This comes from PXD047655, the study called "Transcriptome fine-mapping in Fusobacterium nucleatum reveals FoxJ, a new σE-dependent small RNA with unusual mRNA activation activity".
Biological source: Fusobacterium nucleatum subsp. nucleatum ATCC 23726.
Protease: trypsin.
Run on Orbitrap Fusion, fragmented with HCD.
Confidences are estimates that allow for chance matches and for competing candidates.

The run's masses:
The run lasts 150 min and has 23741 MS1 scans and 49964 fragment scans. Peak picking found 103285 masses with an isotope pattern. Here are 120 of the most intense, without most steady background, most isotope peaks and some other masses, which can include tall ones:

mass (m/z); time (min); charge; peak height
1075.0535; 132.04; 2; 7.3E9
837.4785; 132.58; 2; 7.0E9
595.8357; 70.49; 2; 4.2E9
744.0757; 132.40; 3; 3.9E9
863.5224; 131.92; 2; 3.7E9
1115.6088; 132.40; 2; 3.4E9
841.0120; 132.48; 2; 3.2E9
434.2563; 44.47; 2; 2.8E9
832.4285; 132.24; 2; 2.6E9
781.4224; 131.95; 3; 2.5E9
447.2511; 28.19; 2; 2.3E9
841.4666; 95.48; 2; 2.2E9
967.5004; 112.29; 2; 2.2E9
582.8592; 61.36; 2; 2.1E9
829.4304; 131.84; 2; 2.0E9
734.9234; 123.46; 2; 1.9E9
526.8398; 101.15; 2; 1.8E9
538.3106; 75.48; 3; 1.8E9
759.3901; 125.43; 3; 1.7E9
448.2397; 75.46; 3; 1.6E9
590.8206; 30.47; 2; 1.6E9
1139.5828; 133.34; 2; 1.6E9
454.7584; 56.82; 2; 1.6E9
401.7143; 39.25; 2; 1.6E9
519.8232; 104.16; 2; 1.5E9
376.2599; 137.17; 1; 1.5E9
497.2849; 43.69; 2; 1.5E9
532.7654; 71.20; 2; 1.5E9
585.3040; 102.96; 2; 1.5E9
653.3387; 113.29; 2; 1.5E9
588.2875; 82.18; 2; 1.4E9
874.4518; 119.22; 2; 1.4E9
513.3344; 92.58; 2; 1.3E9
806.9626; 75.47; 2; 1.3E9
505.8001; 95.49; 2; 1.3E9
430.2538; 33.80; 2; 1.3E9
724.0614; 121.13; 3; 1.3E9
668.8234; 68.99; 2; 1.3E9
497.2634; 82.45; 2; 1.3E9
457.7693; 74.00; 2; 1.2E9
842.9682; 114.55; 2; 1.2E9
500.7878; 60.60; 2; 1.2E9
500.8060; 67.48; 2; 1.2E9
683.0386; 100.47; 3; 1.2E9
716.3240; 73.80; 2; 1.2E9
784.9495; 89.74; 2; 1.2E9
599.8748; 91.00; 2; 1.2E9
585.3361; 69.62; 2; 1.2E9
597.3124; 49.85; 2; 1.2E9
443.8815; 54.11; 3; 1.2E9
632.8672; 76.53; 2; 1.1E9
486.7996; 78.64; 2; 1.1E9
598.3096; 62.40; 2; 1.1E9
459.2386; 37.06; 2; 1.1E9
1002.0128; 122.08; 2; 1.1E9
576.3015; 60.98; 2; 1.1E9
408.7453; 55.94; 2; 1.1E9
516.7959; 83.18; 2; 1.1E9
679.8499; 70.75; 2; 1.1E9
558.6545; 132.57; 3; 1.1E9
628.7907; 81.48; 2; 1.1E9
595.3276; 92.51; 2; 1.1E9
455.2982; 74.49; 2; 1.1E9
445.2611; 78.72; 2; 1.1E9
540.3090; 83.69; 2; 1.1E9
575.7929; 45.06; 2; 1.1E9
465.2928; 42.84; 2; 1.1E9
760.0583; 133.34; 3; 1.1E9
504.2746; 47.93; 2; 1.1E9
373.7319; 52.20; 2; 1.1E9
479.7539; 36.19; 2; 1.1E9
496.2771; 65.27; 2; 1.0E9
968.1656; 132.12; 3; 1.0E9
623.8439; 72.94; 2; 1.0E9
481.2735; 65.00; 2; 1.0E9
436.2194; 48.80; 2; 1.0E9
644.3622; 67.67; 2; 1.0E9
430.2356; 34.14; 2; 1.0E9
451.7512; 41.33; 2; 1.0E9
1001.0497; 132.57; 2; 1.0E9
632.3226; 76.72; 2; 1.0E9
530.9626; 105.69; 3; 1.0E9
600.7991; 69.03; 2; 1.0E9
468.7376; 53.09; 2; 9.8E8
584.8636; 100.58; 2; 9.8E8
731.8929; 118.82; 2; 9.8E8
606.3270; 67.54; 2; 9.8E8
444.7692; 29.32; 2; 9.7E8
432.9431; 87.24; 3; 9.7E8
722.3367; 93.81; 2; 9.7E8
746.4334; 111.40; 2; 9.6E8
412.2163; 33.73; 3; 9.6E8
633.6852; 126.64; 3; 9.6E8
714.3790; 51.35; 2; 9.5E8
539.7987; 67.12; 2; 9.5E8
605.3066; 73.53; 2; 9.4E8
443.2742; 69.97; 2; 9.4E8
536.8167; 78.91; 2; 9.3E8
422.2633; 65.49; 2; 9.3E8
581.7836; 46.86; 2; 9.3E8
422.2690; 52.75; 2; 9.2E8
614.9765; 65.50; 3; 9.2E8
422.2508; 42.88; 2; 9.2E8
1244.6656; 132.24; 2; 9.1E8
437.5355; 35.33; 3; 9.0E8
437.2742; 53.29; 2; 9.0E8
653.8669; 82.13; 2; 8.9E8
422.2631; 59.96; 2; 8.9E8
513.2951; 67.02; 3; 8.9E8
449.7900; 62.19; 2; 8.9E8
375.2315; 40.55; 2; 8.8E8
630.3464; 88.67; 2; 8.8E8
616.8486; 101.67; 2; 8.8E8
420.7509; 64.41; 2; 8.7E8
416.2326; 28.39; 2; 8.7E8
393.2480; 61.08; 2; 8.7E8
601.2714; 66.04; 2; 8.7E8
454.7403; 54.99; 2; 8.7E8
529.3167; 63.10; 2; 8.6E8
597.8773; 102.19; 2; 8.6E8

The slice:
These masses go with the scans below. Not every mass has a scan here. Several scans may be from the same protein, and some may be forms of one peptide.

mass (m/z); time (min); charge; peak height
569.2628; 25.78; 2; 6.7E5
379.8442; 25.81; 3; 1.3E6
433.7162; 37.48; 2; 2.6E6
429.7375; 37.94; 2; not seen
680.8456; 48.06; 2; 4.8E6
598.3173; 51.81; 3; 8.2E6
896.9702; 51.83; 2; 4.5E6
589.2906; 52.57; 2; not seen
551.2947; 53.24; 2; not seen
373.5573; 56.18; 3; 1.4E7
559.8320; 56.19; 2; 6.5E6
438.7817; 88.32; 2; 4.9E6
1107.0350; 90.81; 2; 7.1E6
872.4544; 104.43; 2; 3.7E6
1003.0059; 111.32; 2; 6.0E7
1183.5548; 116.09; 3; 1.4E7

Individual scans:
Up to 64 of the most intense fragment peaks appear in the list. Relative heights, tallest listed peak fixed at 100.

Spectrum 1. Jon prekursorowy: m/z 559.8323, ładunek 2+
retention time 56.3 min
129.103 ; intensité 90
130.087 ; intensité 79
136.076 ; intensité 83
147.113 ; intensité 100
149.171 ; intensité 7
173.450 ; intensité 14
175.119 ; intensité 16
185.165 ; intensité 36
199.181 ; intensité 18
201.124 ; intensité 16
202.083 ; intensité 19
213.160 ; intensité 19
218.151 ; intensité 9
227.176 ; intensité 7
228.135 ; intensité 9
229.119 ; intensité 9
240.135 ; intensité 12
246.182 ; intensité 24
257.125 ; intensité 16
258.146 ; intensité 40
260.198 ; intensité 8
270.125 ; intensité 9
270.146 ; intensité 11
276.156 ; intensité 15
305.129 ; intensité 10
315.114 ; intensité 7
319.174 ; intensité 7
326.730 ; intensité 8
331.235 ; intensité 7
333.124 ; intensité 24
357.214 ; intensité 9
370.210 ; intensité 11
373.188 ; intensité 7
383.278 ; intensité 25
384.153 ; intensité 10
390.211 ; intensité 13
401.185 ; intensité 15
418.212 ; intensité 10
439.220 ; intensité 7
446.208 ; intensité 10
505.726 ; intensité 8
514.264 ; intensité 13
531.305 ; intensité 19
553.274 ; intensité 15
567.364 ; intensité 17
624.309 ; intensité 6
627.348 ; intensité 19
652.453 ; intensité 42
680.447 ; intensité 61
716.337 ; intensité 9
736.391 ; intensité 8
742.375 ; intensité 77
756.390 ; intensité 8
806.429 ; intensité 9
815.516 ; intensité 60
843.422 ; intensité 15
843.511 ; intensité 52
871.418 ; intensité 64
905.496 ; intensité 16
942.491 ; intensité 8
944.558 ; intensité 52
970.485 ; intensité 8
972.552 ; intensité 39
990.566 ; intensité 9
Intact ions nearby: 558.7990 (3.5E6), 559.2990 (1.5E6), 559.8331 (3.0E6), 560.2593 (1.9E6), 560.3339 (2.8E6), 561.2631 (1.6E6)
Interpretation: LLRPSLYEK
Confidence: almost certain, 99%
Source protein: Uncharacterized protein (HMPREF0397_1129, D5RD44)
Fragment ions:
  129.103 y1-H2O
  130.087 y1-NH3
  136.076 imm Y
  147.113 y1
  199.181 a2
  227.176 b2
  258.146 y2-H2O
  276.156 y2
  383.278 b3
  439.220 y3
  567.364 b5
  652.453 a6
  680.447 b6
  736.391 y6
  815.516 a7
  843.511 b7
  944.558 a8
  972.552 b8
Probable co-eluting peptide: DREILDEVK [z=2] - y2 246.182, b4 514.264, b5 627.348, b6 742.375, b7 871.418, b8 970.485

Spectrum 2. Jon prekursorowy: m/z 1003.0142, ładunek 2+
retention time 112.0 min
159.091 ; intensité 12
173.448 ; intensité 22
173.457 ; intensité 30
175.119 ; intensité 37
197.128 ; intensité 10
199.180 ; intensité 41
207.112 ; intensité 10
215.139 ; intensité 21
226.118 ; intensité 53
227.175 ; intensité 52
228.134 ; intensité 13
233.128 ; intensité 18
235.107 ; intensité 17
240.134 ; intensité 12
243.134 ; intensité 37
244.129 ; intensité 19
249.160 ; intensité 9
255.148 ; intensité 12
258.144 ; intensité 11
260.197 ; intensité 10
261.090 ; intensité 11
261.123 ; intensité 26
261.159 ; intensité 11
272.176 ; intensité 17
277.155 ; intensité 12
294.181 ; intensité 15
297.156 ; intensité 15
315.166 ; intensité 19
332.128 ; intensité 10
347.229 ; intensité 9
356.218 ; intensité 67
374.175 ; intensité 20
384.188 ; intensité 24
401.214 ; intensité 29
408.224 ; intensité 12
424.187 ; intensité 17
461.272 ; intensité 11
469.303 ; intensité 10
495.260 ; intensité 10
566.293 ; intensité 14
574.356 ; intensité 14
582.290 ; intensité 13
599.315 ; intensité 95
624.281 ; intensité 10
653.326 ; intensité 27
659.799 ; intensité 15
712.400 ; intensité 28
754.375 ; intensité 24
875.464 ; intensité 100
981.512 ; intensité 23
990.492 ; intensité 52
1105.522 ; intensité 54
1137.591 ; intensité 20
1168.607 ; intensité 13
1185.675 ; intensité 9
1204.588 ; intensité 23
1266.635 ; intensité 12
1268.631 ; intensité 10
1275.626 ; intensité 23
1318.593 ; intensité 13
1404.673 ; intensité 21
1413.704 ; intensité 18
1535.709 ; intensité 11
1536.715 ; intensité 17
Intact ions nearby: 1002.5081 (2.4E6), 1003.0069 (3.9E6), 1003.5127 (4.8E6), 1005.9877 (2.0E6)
Interpretation: YPYVC(cam)HAELNAILNSIK
Confidence: highly likely, 90%
Source protein: Cytidine and deoxycytidylate deaminase zinc-binding region (dctD, D5REX4)
Fragment ions:
  233.128 a2
  260.197 y2
  261.123 b2
  347.229 y3
  424.187 b3
  461.272 y4
  574.356 y5
  624.281 b10 2+
  659.799 b11 2+
  1185.675 y11
  1318.593 b11
Probable co-eluting peptide: GSVAYLFEGVNLTSGTNFK [z=2] - b3 244.129, y2 294.181, b4 315.166, y3 408.224, y5 566.293, y6 653.326, y7 754.375, y11 1137.591, y12 1266.635, y13 1413.704

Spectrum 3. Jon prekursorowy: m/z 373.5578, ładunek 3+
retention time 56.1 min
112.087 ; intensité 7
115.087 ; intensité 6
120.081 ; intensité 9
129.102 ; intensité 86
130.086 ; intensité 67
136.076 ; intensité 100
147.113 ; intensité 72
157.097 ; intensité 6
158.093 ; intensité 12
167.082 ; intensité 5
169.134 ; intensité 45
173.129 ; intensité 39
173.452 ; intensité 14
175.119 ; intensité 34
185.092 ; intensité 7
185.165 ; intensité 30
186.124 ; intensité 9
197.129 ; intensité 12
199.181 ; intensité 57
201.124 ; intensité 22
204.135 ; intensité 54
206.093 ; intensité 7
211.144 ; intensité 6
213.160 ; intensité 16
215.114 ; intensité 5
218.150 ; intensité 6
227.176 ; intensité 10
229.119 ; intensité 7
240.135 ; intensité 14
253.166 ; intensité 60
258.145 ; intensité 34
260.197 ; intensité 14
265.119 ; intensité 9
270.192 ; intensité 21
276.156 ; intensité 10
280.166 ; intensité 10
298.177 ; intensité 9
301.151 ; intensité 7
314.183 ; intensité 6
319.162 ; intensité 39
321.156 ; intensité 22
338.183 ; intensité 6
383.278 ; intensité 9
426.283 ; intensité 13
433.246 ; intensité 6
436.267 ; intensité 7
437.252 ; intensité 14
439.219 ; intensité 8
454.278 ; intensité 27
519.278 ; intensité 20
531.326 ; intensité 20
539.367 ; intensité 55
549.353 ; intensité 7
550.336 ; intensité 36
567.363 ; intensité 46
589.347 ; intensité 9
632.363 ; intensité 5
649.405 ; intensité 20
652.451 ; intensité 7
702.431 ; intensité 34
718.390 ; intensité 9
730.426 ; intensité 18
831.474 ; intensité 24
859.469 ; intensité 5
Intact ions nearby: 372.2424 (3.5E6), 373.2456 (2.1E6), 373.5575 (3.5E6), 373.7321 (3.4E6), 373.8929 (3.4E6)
The same neutral mass as scan 1, in a different charge state and at about the same time. The peaks in common include scan 1's b2, b3, b5, y1, y2 and y3.
Interpretation: LLRPSLYEK
Confidence: almost certain, 99%
Source protein: Uncharacterized protein (HMPREF0397_1129, D5RD44)
Fragment ions:
  112.087 imm R-NH3
  129.102 y1-H2O
  130.086 y1-NH3
  136.076 imm Y
  147.113 y1
  199.181 a2
  227.176 b2
  258.145 y2-H2O
  276.156 y2
  280.166 int. PSL-H2O
  298.177 int. PSL
  383.278 b3
  439.219 y3
  454.278 int. LRPS
  539.367 a5
  549.353 b5-H2O
  550.336 b5-NH3
  567.363 b5

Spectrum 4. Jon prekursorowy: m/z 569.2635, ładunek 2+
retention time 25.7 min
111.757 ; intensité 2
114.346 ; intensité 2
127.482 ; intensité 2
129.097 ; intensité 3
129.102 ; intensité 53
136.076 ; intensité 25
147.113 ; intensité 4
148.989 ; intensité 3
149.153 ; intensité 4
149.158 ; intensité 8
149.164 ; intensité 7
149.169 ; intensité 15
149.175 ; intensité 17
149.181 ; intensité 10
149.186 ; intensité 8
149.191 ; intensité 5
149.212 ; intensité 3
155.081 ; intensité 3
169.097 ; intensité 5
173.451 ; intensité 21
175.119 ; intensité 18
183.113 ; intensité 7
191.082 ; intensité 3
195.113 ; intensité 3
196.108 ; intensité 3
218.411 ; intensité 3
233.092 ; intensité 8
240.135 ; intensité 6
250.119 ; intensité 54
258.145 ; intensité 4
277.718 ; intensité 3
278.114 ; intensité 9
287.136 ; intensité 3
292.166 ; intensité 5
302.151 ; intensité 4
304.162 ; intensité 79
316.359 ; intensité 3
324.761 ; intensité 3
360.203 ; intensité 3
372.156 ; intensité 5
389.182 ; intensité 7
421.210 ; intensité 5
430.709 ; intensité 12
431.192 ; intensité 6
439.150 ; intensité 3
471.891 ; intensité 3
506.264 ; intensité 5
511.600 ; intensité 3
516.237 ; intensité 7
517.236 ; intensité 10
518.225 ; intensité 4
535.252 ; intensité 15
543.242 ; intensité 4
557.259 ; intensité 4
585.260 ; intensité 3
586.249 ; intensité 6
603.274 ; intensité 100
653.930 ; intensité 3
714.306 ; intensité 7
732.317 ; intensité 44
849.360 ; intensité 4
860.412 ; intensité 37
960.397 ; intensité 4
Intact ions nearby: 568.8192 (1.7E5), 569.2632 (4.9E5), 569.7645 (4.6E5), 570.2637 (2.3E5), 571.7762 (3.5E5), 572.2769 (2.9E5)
Interpretation: NYKEPSDER
Confidence: almost certain, 99%
Source protein: Uncharacterized protein (HMPREF0397_1153, D5RD68)
Fragment ions:
  136.076 imm Y
  175.119 y1
  240.135 int. KE-H2O
  250.119 a2
  258.145 int. KE
  278.114 b2
  287.136 y2-NH3
  292.166 int. YK
  304.162 y2
  389.182 b3-NH3
  421.210 int. YKE
  430.709 y7 2+
  517.236 b4-H2O
  518.225 b4-NH3
  535.252 b4
  585.260 y5-H2O
  586.249 y5-NH3
  603.274 y5
  714.306 y6-H2O
  732.317 y6
  860.412 y7

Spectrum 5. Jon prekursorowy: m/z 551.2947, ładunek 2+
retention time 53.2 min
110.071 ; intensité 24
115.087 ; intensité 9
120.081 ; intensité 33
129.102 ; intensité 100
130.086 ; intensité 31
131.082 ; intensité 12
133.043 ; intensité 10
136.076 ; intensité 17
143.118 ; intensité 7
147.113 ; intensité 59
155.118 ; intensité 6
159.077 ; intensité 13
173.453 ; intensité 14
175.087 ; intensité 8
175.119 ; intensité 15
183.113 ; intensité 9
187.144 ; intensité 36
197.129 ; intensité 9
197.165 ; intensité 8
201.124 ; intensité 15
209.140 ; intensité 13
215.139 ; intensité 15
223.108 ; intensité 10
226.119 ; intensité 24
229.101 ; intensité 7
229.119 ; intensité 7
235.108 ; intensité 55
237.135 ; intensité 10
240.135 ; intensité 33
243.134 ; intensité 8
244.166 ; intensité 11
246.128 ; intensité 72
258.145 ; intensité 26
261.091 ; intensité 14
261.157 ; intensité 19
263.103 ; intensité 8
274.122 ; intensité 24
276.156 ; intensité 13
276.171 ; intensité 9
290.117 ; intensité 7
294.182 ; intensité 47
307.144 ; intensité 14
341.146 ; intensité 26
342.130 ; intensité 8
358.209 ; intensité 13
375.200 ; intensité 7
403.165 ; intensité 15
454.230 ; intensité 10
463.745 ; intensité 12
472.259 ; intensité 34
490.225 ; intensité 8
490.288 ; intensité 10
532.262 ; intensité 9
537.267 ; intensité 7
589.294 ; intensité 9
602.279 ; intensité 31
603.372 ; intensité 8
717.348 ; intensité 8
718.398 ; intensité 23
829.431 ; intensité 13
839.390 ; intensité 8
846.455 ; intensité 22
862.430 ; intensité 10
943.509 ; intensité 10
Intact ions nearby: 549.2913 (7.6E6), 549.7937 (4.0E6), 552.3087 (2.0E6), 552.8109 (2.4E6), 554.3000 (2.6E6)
Interpretation: ASPQDITLEK
Confidence: almost certain, 99%
Source protein: Uncharacterized protein (HMPREF0397_1153, D5RD68)
Fragment ions:
  129.102 y1-H2O
  130.086 y1-NH3
  131.082 a2
  147.113 y1
  159.077 b2
  258.145 y2-H2O
  276.156 y2
  341.146 int. PQD
  454.230 int. PQDI
  463.745 y8-NH3 2+
  472.259 y8 2+
  490.288 y4
  603.372 y5
  718.398 y6
  829.431 y7-NH3
  846.455 y7
  943.509 y8

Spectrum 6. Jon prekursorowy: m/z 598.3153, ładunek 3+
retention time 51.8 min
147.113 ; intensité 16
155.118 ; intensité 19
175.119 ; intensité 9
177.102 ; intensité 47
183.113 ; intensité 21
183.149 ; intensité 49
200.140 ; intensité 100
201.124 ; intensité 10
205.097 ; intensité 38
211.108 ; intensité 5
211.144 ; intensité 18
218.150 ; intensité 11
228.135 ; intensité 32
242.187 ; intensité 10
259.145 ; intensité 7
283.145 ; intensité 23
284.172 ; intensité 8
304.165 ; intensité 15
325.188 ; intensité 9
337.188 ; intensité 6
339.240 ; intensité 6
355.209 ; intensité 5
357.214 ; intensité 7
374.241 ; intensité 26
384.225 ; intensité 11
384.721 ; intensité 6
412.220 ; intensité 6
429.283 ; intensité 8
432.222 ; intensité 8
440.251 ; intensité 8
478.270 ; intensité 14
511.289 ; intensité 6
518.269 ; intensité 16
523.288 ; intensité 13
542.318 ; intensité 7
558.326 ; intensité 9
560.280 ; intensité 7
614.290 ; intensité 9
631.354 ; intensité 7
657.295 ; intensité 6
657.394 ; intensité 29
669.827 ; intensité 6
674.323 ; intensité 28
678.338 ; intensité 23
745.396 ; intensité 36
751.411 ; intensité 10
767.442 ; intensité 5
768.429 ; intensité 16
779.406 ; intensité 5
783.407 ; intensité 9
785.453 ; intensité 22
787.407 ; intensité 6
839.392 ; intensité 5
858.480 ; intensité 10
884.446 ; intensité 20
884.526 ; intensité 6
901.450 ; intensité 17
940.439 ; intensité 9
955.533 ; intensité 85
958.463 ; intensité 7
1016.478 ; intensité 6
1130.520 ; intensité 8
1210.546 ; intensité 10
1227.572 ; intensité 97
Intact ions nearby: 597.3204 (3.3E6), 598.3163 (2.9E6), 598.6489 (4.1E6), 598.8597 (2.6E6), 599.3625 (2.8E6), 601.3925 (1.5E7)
Interpretation: NIPIKPNDNINQQER
Confidence: almost certain, 99%
Source protein: Uncharacterized protein (HMPREF0397_1129, D5RD44)
Fragment ions:
  175.119 y1
  183.149 int. IP-CO
  200.140 a2
  211.108 b2-NH3
  211.144 int. IP
  228.135 b2
  304.165 y2
  325.188 b3
  432.222 y3
  560.280 y4
  614.290 y10 2+
  657.295 y5-NH3
  669.827 y11-NH3 2+
  674.323 y5
  678.338 y11 2+
  745.396 b13 2+
  783.407 y13 2+
  787.407 y6
  901.450 y7
  1016.478 y8
  1130.520 y9
  1210.546 y10-NH3
  1227.572 y10
Probable co-eluting peptide: IKPINIGQASR [z=2] - b2 242.187, b3 339.240, y5 518.269, y6 631.354, y8 858.480, y9 955.533

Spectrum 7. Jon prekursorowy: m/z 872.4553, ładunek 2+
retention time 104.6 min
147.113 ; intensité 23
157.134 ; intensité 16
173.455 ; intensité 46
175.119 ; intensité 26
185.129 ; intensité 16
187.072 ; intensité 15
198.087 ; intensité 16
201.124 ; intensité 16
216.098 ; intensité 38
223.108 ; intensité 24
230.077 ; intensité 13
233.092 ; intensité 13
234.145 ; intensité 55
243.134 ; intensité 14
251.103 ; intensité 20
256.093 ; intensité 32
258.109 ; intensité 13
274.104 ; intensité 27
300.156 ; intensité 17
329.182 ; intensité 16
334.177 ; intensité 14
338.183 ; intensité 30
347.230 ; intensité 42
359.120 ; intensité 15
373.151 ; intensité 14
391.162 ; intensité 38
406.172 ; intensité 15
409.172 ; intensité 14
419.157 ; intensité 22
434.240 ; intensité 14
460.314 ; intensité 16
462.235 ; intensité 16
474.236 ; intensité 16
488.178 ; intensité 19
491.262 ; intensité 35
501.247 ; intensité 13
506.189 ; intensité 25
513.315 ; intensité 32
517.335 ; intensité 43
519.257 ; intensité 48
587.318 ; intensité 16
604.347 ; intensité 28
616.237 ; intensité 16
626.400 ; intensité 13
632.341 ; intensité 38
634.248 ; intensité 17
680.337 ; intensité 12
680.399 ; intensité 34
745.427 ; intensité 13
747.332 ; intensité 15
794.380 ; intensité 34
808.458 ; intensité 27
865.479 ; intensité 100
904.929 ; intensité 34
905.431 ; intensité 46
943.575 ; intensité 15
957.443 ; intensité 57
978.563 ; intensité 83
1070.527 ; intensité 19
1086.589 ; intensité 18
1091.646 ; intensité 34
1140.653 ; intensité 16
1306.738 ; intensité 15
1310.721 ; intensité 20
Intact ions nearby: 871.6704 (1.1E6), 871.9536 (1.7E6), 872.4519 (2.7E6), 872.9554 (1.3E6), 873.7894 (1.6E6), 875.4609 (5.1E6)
Interpretation: EGSYSQIIGGAYGLISK picked at isotope +1
Confidence: almost certain, 99%
Source protein: Uncharacterized protein (HMPREF0397_1153, D5RD68)
Fragment ions:
  147.113 y1
  187.072 b2
  234.145 y2
  256.093 b3-H2O
  274.104 b3
  329.182 int. SQI
  334.177 int. YGL
  347.230 y3
  419.157 b4-H2O
  460.314 y4
  506.189 b5-H2O
  517.335 y5
  634.248 b6-H2O
  680.399 y6
  747.332 b7-H2O
  808.458 y8
  865.479 y9
  978.563 y10
  1091.646 y11
  1306.738 y13

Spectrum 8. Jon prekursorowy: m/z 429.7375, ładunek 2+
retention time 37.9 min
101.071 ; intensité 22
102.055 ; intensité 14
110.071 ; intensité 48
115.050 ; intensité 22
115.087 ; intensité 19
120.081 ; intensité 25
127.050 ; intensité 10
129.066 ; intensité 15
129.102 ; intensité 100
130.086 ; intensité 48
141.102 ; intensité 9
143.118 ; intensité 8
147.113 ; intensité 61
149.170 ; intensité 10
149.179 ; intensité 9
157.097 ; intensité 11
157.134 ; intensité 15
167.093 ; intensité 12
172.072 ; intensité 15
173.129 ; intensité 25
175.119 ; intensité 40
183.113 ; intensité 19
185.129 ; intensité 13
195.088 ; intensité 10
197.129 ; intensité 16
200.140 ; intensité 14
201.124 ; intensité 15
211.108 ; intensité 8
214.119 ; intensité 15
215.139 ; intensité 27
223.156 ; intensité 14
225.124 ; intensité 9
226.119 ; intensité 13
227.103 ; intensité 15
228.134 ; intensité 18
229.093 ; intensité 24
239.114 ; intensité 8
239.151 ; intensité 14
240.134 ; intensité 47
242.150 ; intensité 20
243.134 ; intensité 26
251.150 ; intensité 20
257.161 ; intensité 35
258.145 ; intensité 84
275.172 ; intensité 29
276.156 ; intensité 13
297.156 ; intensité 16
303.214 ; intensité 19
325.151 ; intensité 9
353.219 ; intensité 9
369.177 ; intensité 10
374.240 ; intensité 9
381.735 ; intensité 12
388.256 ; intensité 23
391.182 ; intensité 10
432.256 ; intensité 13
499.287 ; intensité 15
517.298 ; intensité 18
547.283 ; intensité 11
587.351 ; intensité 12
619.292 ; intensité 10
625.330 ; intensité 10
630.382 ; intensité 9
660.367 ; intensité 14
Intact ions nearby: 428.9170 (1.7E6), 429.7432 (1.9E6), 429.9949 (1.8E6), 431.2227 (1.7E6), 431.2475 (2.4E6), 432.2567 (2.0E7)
Interpretation: GGNLEIQK
Confidence: almost certain, 99%
Source protein: Uncharacterized protein (HMPREF0397_1153, D5RD68)
Fragment ions:
  101.071 imm Q
  102.055 imm E
  115.050 b2
  129.102 y1-H2O
  130.086 y1-NH3
  147.113 y1
  229.093 b3
  257.161 y2-H2O
  258.145 y2-NH3
  275.172 y2
  325.151 b4-NH3
  388.256 y3
  499.287 y4-H2O
  517.298 y4
  630.382 y5

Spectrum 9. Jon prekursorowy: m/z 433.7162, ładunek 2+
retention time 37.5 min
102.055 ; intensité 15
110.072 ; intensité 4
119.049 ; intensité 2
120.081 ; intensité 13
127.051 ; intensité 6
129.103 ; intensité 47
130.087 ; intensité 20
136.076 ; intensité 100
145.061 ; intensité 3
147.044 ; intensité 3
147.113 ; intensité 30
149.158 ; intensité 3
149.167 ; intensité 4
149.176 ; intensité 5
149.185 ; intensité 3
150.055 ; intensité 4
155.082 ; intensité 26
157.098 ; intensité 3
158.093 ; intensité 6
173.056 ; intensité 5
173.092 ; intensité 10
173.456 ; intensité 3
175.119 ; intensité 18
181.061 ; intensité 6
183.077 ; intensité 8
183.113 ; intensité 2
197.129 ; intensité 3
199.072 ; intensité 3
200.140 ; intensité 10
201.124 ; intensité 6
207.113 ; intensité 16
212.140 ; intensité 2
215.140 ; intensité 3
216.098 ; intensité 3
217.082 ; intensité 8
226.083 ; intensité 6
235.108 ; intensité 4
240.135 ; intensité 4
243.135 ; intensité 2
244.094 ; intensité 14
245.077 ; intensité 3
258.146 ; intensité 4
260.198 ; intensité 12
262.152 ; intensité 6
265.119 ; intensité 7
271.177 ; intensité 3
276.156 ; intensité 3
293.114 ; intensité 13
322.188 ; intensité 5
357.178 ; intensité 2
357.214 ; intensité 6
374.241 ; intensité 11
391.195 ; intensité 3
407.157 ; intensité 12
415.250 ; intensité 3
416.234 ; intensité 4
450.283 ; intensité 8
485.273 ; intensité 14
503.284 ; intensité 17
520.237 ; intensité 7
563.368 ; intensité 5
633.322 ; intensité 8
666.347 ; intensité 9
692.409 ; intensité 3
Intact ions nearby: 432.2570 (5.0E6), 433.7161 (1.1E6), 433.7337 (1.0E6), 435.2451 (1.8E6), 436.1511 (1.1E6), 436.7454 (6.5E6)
Interpretation: EAYENIK
Confidence: almost certain, 99%
Source protein: Uncharacterized protein (HMPREF0397_1153, D5RD68)
Fragment ions:
  102.055 a1
  129.103 y1-H2O
  130.087 y1-NH3
  136.076 imm Y
  147.113 y1
  173.092 a2
  183.077 b2-H2O
  207.113 int. AY-CO
  216.098 int. EN-CO
  226.083 int. EN-H2O
  235.108 int. AY
  244.094 int. EN
  260.198 y2
  265.119 int. YE-CO
  293.114 int. YE
  357.178 int. ENI
  357.214 y3-NH3
  374.241 y3
  407.157 int. YEN
  485.273 y4-H2O
  503.284 y4
  520.237 int. YENI
  666.347 y5

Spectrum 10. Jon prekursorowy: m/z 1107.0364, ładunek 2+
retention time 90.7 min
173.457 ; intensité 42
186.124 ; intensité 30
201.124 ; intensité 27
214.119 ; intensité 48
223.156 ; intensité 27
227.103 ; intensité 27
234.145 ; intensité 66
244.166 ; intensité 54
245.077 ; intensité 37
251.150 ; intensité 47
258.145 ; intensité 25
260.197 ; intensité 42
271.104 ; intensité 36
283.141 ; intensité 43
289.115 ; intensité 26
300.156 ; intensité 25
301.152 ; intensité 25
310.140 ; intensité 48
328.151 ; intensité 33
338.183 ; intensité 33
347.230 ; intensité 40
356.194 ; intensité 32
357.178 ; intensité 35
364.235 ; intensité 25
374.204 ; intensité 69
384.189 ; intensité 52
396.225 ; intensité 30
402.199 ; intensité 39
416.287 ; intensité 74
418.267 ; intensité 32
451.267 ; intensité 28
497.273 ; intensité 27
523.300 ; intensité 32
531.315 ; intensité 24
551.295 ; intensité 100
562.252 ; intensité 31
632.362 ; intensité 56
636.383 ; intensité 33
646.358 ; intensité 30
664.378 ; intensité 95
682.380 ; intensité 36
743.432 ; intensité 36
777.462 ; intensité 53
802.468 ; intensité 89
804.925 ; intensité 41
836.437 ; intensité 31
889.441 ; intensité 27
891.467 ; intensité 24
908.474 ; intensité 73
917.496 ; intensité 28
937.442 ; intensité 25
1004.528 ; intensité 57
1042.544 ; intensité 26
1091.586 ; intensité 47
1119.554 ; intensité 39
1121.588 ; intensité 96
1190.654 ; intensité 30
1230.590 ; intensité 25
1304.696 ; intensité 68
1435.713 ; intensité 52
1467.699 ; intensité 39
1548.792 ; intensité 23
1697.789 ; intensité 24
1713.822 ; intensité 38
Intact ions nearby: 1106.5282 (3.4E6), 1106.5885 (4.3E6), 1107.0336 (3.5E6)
Interpretation: no reliable match

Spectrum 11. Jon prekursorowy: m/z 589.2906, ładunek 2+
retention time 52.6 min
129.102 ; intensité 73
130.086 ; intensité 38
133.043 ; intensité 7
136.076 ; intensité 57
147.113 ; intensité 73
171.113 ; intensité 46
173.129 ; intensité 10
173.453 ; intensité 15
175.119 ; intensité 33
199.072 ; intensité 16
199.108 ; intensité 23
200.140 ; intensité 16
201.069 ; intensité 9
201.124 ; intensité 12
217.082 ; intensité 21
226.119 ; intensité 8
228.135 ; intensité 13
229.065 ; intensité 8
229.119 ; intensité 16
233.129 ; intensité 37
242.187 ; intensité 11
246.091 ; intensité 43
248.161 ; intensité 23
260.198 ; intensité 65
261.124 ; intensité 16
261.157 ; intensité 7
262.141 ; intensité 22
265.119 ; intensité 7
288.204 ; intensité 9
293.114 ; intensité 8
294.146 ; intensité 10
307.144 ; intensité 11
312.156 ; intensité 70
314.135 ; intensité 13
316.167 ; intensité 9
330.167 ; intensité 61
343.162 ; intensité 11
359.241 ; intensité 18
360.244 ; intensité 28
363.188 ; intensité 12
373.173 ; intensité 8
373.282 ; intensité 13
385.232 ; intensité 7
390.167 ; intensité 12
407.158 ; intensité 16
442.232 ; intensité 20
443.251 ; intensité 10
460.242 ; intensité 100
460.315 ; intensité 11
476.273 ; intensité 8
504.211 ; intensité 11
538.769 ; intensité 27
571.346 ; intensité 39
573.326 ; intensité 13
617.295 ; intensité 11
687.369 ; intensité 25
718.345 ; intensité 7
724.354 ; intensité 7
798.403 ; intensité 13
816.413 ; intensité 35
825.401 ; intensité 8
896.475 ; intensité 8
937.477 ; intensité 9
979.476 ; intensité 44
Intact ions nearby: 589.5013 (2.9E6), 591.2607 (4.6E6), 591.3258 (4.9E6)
Interpretation: TPYENLPTDK
Confidence: almost certain, 99%
Source protein: Uncharacterized protein (HMPREF0397_1153, D5RD68)
Fragment ions:
  129.102 y1-H2O
  130.086 y1-NH3
  136.076 imm Y
  147.113 y1
  171.113 a2
  199.108 b2
  262.141 y2
  314.135 int. PTD
  363.188 y3
  390.167 int. PYE
  407.158 int. YEN
  442.232 y4-H2O
  460.242 y4
  504.211 int. PYEN
  538.769 y9 2+
  573.326 y5
  617.295 int. PYENL
  687.369 y6
  718.345 b6
  798.403 y7-H2O
  816.413 y7
  979.476 y8

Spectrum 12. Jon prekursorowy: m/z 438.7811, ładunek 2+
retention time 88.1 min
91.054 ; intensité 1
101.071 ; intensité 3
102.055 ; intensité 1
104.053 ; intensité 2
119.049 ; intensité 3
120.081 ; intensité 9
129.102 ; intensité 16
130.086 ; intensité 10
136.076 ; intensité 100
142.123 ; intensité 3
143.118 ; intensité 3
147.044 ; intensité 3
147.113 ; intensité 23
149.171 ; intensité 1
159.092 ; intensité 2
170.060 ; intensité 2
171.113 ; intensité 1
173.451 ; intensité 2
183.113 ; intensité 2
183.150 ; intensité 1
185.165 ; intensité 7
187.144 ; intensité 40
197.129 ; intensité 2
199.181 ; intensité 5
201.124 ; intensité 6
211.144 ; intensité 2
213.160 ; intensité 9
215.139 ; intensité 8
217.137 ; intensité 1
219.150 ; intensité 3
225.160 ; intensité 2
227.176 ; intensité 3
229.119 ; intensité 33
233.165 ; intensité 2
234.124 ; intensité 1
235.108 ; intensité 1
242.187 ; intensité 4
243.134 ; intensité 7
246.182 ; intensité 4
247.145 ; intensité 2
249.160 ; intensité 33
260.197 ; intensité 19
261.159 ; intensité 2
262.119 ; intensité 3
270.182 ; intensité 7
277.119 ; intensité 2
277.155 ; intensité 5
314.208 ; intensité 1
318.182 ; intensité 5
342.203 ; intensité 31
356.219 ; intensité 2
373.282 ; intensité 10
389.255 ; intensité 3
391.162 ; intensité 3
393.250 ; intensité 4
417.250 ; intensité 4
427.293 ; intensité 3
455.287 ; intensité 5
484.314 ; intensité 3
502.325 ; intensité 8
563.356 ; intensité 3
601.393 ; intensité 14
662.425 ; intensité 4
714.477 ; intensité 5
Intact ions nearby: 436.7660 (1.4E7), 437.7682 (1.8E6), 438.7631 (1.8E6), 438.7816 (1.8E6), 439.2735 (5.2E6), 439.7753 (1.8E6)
Interpretation: TIVGIFVK
Confidence: almost certain, 99%
Source protein: Uncharacterized protein (HMPREF0397_1153, D5RD68)
Fragment ions:
  120.081 imm F
  129.102 y1-H2O
  130.086 y1-NH3
  147.113 y1
  187.144 a2
  197.129 b2-H2O
  215.139 b2
  246.182 y2
  270.182 int. IVG
  314.208 b3
  318.182 int. GIF
  393.250 y3
  417.250 int. VGIF
  484.314 b5
  563.356 y5
  662.425 y6

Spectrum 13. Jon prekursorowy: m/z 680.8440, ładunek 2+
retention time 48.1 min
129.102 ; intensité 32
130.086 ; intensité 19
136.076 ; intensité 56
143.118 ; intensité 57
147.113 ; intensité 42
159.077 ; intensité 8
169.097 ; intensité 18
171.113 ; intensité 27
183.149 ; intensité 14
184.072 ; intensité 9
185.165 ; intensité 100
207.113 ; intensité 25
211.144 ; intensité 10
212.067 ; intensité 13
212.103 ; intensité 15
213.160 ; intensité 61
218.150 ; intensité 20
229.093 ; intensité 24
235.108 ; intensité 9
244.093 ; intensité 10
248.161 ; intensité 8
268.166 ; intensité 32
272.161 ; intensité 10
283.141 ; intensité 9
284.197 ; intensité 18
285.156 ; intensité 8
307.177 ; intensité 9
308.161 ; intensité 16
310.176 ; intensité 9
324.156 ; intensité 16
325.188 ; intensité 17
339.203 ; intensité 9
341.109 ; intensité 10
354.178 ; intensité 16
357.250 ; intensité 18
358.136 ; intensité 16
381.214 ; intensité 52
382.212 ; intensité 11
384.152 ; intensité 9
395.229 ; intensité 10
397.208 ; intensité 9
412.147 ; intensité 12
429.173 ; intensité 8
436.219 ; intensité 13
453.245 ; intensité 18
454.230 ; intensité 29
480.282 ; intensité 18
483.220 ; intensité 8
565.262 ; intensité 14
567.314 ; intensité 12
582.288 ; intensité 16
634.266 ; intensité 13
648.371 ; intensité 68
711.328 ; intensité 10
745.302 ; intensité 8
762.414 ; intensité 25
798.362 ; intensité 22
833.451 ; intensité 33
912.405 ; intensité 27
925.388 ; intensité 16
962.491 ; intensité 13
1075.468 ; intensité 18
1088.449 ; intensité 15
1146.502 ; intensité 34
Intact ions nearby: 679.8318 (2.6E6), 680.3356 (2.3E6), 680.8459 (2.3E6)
Interpretation: AVNNEANPAVYAK
Confidence: almost certain, 99%
Source protein: Uncharacterized protein (HMPREF0397_1153, D5RD68)
Fragment ions:
  129.102 y1-H2O
  130.086 y1-NH3
  136.076 imm Y
  143.118 a2
  147.113 y1
  171.113 b2
  218.150 y2
  268.166 int. PAV
  283.141 int. ANP
  285.156 b3
  354.178 int. ANPA
  358.136 int. NNE
  381.214 y3
  429.173 int. NNEA
  480.282 y4
  648.371 y6
  762.414 y7
  833.451 y8
  962.491 y9
Probable co-eluting peptide: LVAYNSEQGSYK [z=2] - b2 213.160, b3 284.197, y2 310.176, y3 397.208, y4 454.230, y5 582.288, y6 711.328, y7 798.362, y8 912.405, y9 1075.468, y10 1146.502

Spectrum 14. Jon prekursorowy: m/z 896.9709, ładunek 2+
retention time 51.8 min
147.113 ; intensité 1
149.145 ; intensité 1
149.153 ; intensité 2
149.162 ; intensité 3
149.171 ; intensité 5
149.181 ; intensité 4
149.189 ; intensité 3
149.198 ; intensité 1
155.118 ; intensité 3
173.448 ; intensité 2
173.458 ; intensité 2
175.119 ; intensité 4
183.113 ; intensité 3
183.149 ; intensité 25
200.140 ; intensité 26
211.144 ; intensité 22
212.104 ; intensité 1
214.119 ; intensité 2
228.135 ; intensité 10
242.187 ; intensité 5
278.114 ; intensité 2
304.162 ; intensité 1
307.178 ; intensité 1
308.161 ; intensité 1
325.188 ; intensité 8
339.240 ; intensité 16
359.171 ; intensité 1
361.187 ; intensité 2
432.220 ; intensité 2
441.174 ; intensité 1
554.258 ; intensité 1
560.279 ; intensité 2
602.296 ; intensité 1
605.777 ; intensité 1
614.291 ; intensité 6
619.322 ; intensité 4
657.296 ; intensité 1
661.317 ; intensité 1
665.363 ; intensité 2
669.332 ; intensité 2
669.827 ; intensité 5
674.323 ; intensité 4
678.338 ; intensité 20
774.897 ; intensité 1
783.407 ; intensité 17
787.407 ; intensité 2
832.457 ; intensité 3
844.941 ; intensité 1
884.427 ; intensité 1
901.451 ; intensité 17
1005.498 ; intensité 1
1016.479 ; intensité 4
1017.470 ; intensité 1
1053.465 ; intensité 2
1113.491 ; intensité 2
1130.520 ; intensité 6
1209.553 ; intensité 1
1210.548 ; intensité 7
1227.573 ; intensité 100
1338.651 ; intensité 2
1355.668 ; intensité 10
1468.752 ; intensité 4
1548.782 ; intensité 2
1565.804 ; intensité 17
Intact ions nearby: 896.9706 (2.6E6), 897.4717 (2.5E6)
Same neutral mass as scan 6, in a different charge state and at about the same time. Shared peaks include scan 6's y6, y7, y8, y9, y10, y10 2+, y11 2+ and y13 2+.
Interpretation: NIPIKPNDNINQQER
Confidence: almost certain, 99%
Source protein: Uncharacterized protein (HMPREF0397_1129, D5RD44)
Fragment ions:
  175.119 y1
  183.149 int. IP-CO
  200.140 a2
  211.144 int. IP
  212.104 int. PN
  228.135 b2
  242.187 int. IK
  304.162 y2
  307.178 b3-H2O
  308.161 b3-NH3
  325.188 b3
  339.240 int. PIK
  432.220 y3
  441.174 int. PNDN
  554.258 int. PNDNI
  560.279 y4
  605.777 y10-NH3 2+
  614.291 y10 2+
  657.296 y5-NH3
  665.363 int. PIKPND
  669.332 y11-H2O 2+
  669.827 y11-NH3 2+
  674.323 y5
  678.338 y11 2+
  774.897 y13-NH3 2+
  783.407 y13 2+
  787.407 y6
  884.427 y7-NH3
  901.451 y7
  1016.479 y8
  1113.491 y9-NH3
  1130.520 y9
  1209.553 y10-H2O
  1210.548 y10-NH3
  1227.573 y10
  1338.651 y11-NH3
  1355.668 y11
  1468.752 y12
  1548.782 y13-NH3
  1565.804 y13

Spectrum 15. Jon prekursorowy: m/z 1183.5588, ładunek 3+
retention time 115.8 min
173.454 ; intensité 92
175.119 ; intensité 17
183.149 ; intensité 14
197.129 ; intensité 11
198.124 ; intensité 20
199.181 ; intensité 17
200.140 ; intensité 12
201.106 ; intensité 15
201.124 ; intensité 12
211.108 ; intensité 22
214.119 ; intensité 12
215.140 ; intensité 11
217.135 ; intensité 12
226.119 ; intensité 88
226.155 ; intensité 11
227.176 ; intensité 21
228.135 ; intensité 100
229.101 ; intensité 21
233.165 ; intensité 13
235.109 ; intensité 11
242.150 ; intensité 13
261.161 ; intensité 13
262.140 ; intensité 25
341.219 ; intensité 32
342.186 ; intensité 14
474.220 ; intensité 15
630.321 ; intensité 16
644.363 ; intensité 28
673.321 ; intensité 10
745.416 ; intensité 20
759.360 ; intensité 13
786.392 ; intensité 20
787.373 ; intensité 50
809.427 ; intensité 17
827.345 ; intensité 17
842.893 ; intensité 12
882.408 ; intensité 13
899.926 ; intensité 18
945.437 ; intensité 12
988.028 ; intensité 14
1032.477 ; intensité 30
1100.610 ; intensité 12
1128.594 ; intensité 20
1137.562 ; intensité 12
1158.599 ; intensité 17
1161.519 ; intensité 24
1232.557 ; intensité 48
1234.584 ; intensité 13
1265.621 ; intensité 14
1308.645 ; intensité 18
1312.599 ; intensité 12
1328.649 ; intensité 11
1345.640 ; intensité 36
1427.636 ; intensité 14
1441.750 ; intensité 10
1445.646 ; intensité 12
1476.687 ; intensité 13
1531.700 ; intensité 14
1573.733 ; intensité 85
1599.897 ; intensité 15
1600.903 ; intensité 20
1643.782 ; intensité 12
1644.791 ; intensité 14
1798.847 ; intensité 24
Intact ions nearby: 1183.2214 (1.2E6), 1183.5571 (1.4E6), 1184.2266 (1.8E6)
Interpretation: no reliable match

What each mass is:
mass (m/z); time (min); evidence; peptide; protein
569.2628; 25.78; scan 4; NYKEPSDER; Uncharacterized protein (D5RD68)
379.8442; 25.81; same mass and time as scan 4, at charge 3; NYKEPSDER; Uncharacterized protein (D5RD68)
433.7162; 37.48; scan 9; EAYENIK; Uncharacterized protein (D5RD68)
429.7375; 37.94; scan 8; GGNLEIQK; Uncharacterized protein (D5RD68)
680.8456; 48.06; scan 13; AVNNEANPAVYAK; Uncharacterized protein (D5RD68)
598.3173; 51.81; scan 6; NIPIKPNDNINQQER; Uncharacterized protein (D5RD44)
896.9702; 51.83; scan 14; NIPIKPNDNINQQER; Uncharacterized protein (D5RD44)
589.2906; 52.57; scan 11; TPYENLPTDK; Uncharacterized protein (D5RD68)
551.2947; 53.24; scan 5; ASPQDITLEK; Uncharacterized protein (D5RD68)
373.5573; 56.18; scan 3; LLRPSLYEK; Uncharacterized protein (D5RD44)
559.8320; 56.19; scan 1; LLRPSLYEK; Uncharacterized protein (D5RD44)
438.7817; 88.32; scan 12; TIVGIFVK; Uncharacterized protein (D5RD68)
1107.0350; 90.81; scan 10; unlabelled; -
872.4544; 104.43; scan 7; EGSYSQIIGGAYGLISK picked at isotope +1; Uncharacterized protein (D5RD68)
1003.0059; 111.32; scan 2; YPYVC(cam)HAELNAILNSIK; dctD
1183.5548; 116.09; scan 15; unlabelled; -

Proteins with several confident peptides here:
- Scans 1, 3, 6 and 14: 2 peptides of Uncharacterized protein (HMPREF0397_1129, D5RD44). These scans cover residues 118-132 and 176-184 of its 216 residues.
- Scans 4, 5, 7, 8, 9, 11, 12 and 13: 8 peptides of Uncharacterized protein (HMPREF0397_1153, D5RD68). These scans cover residues 29-38, 48-60, 82-89, 95-102, 207-215, 247-263, 397-403 and 440-449 of its 619 residues.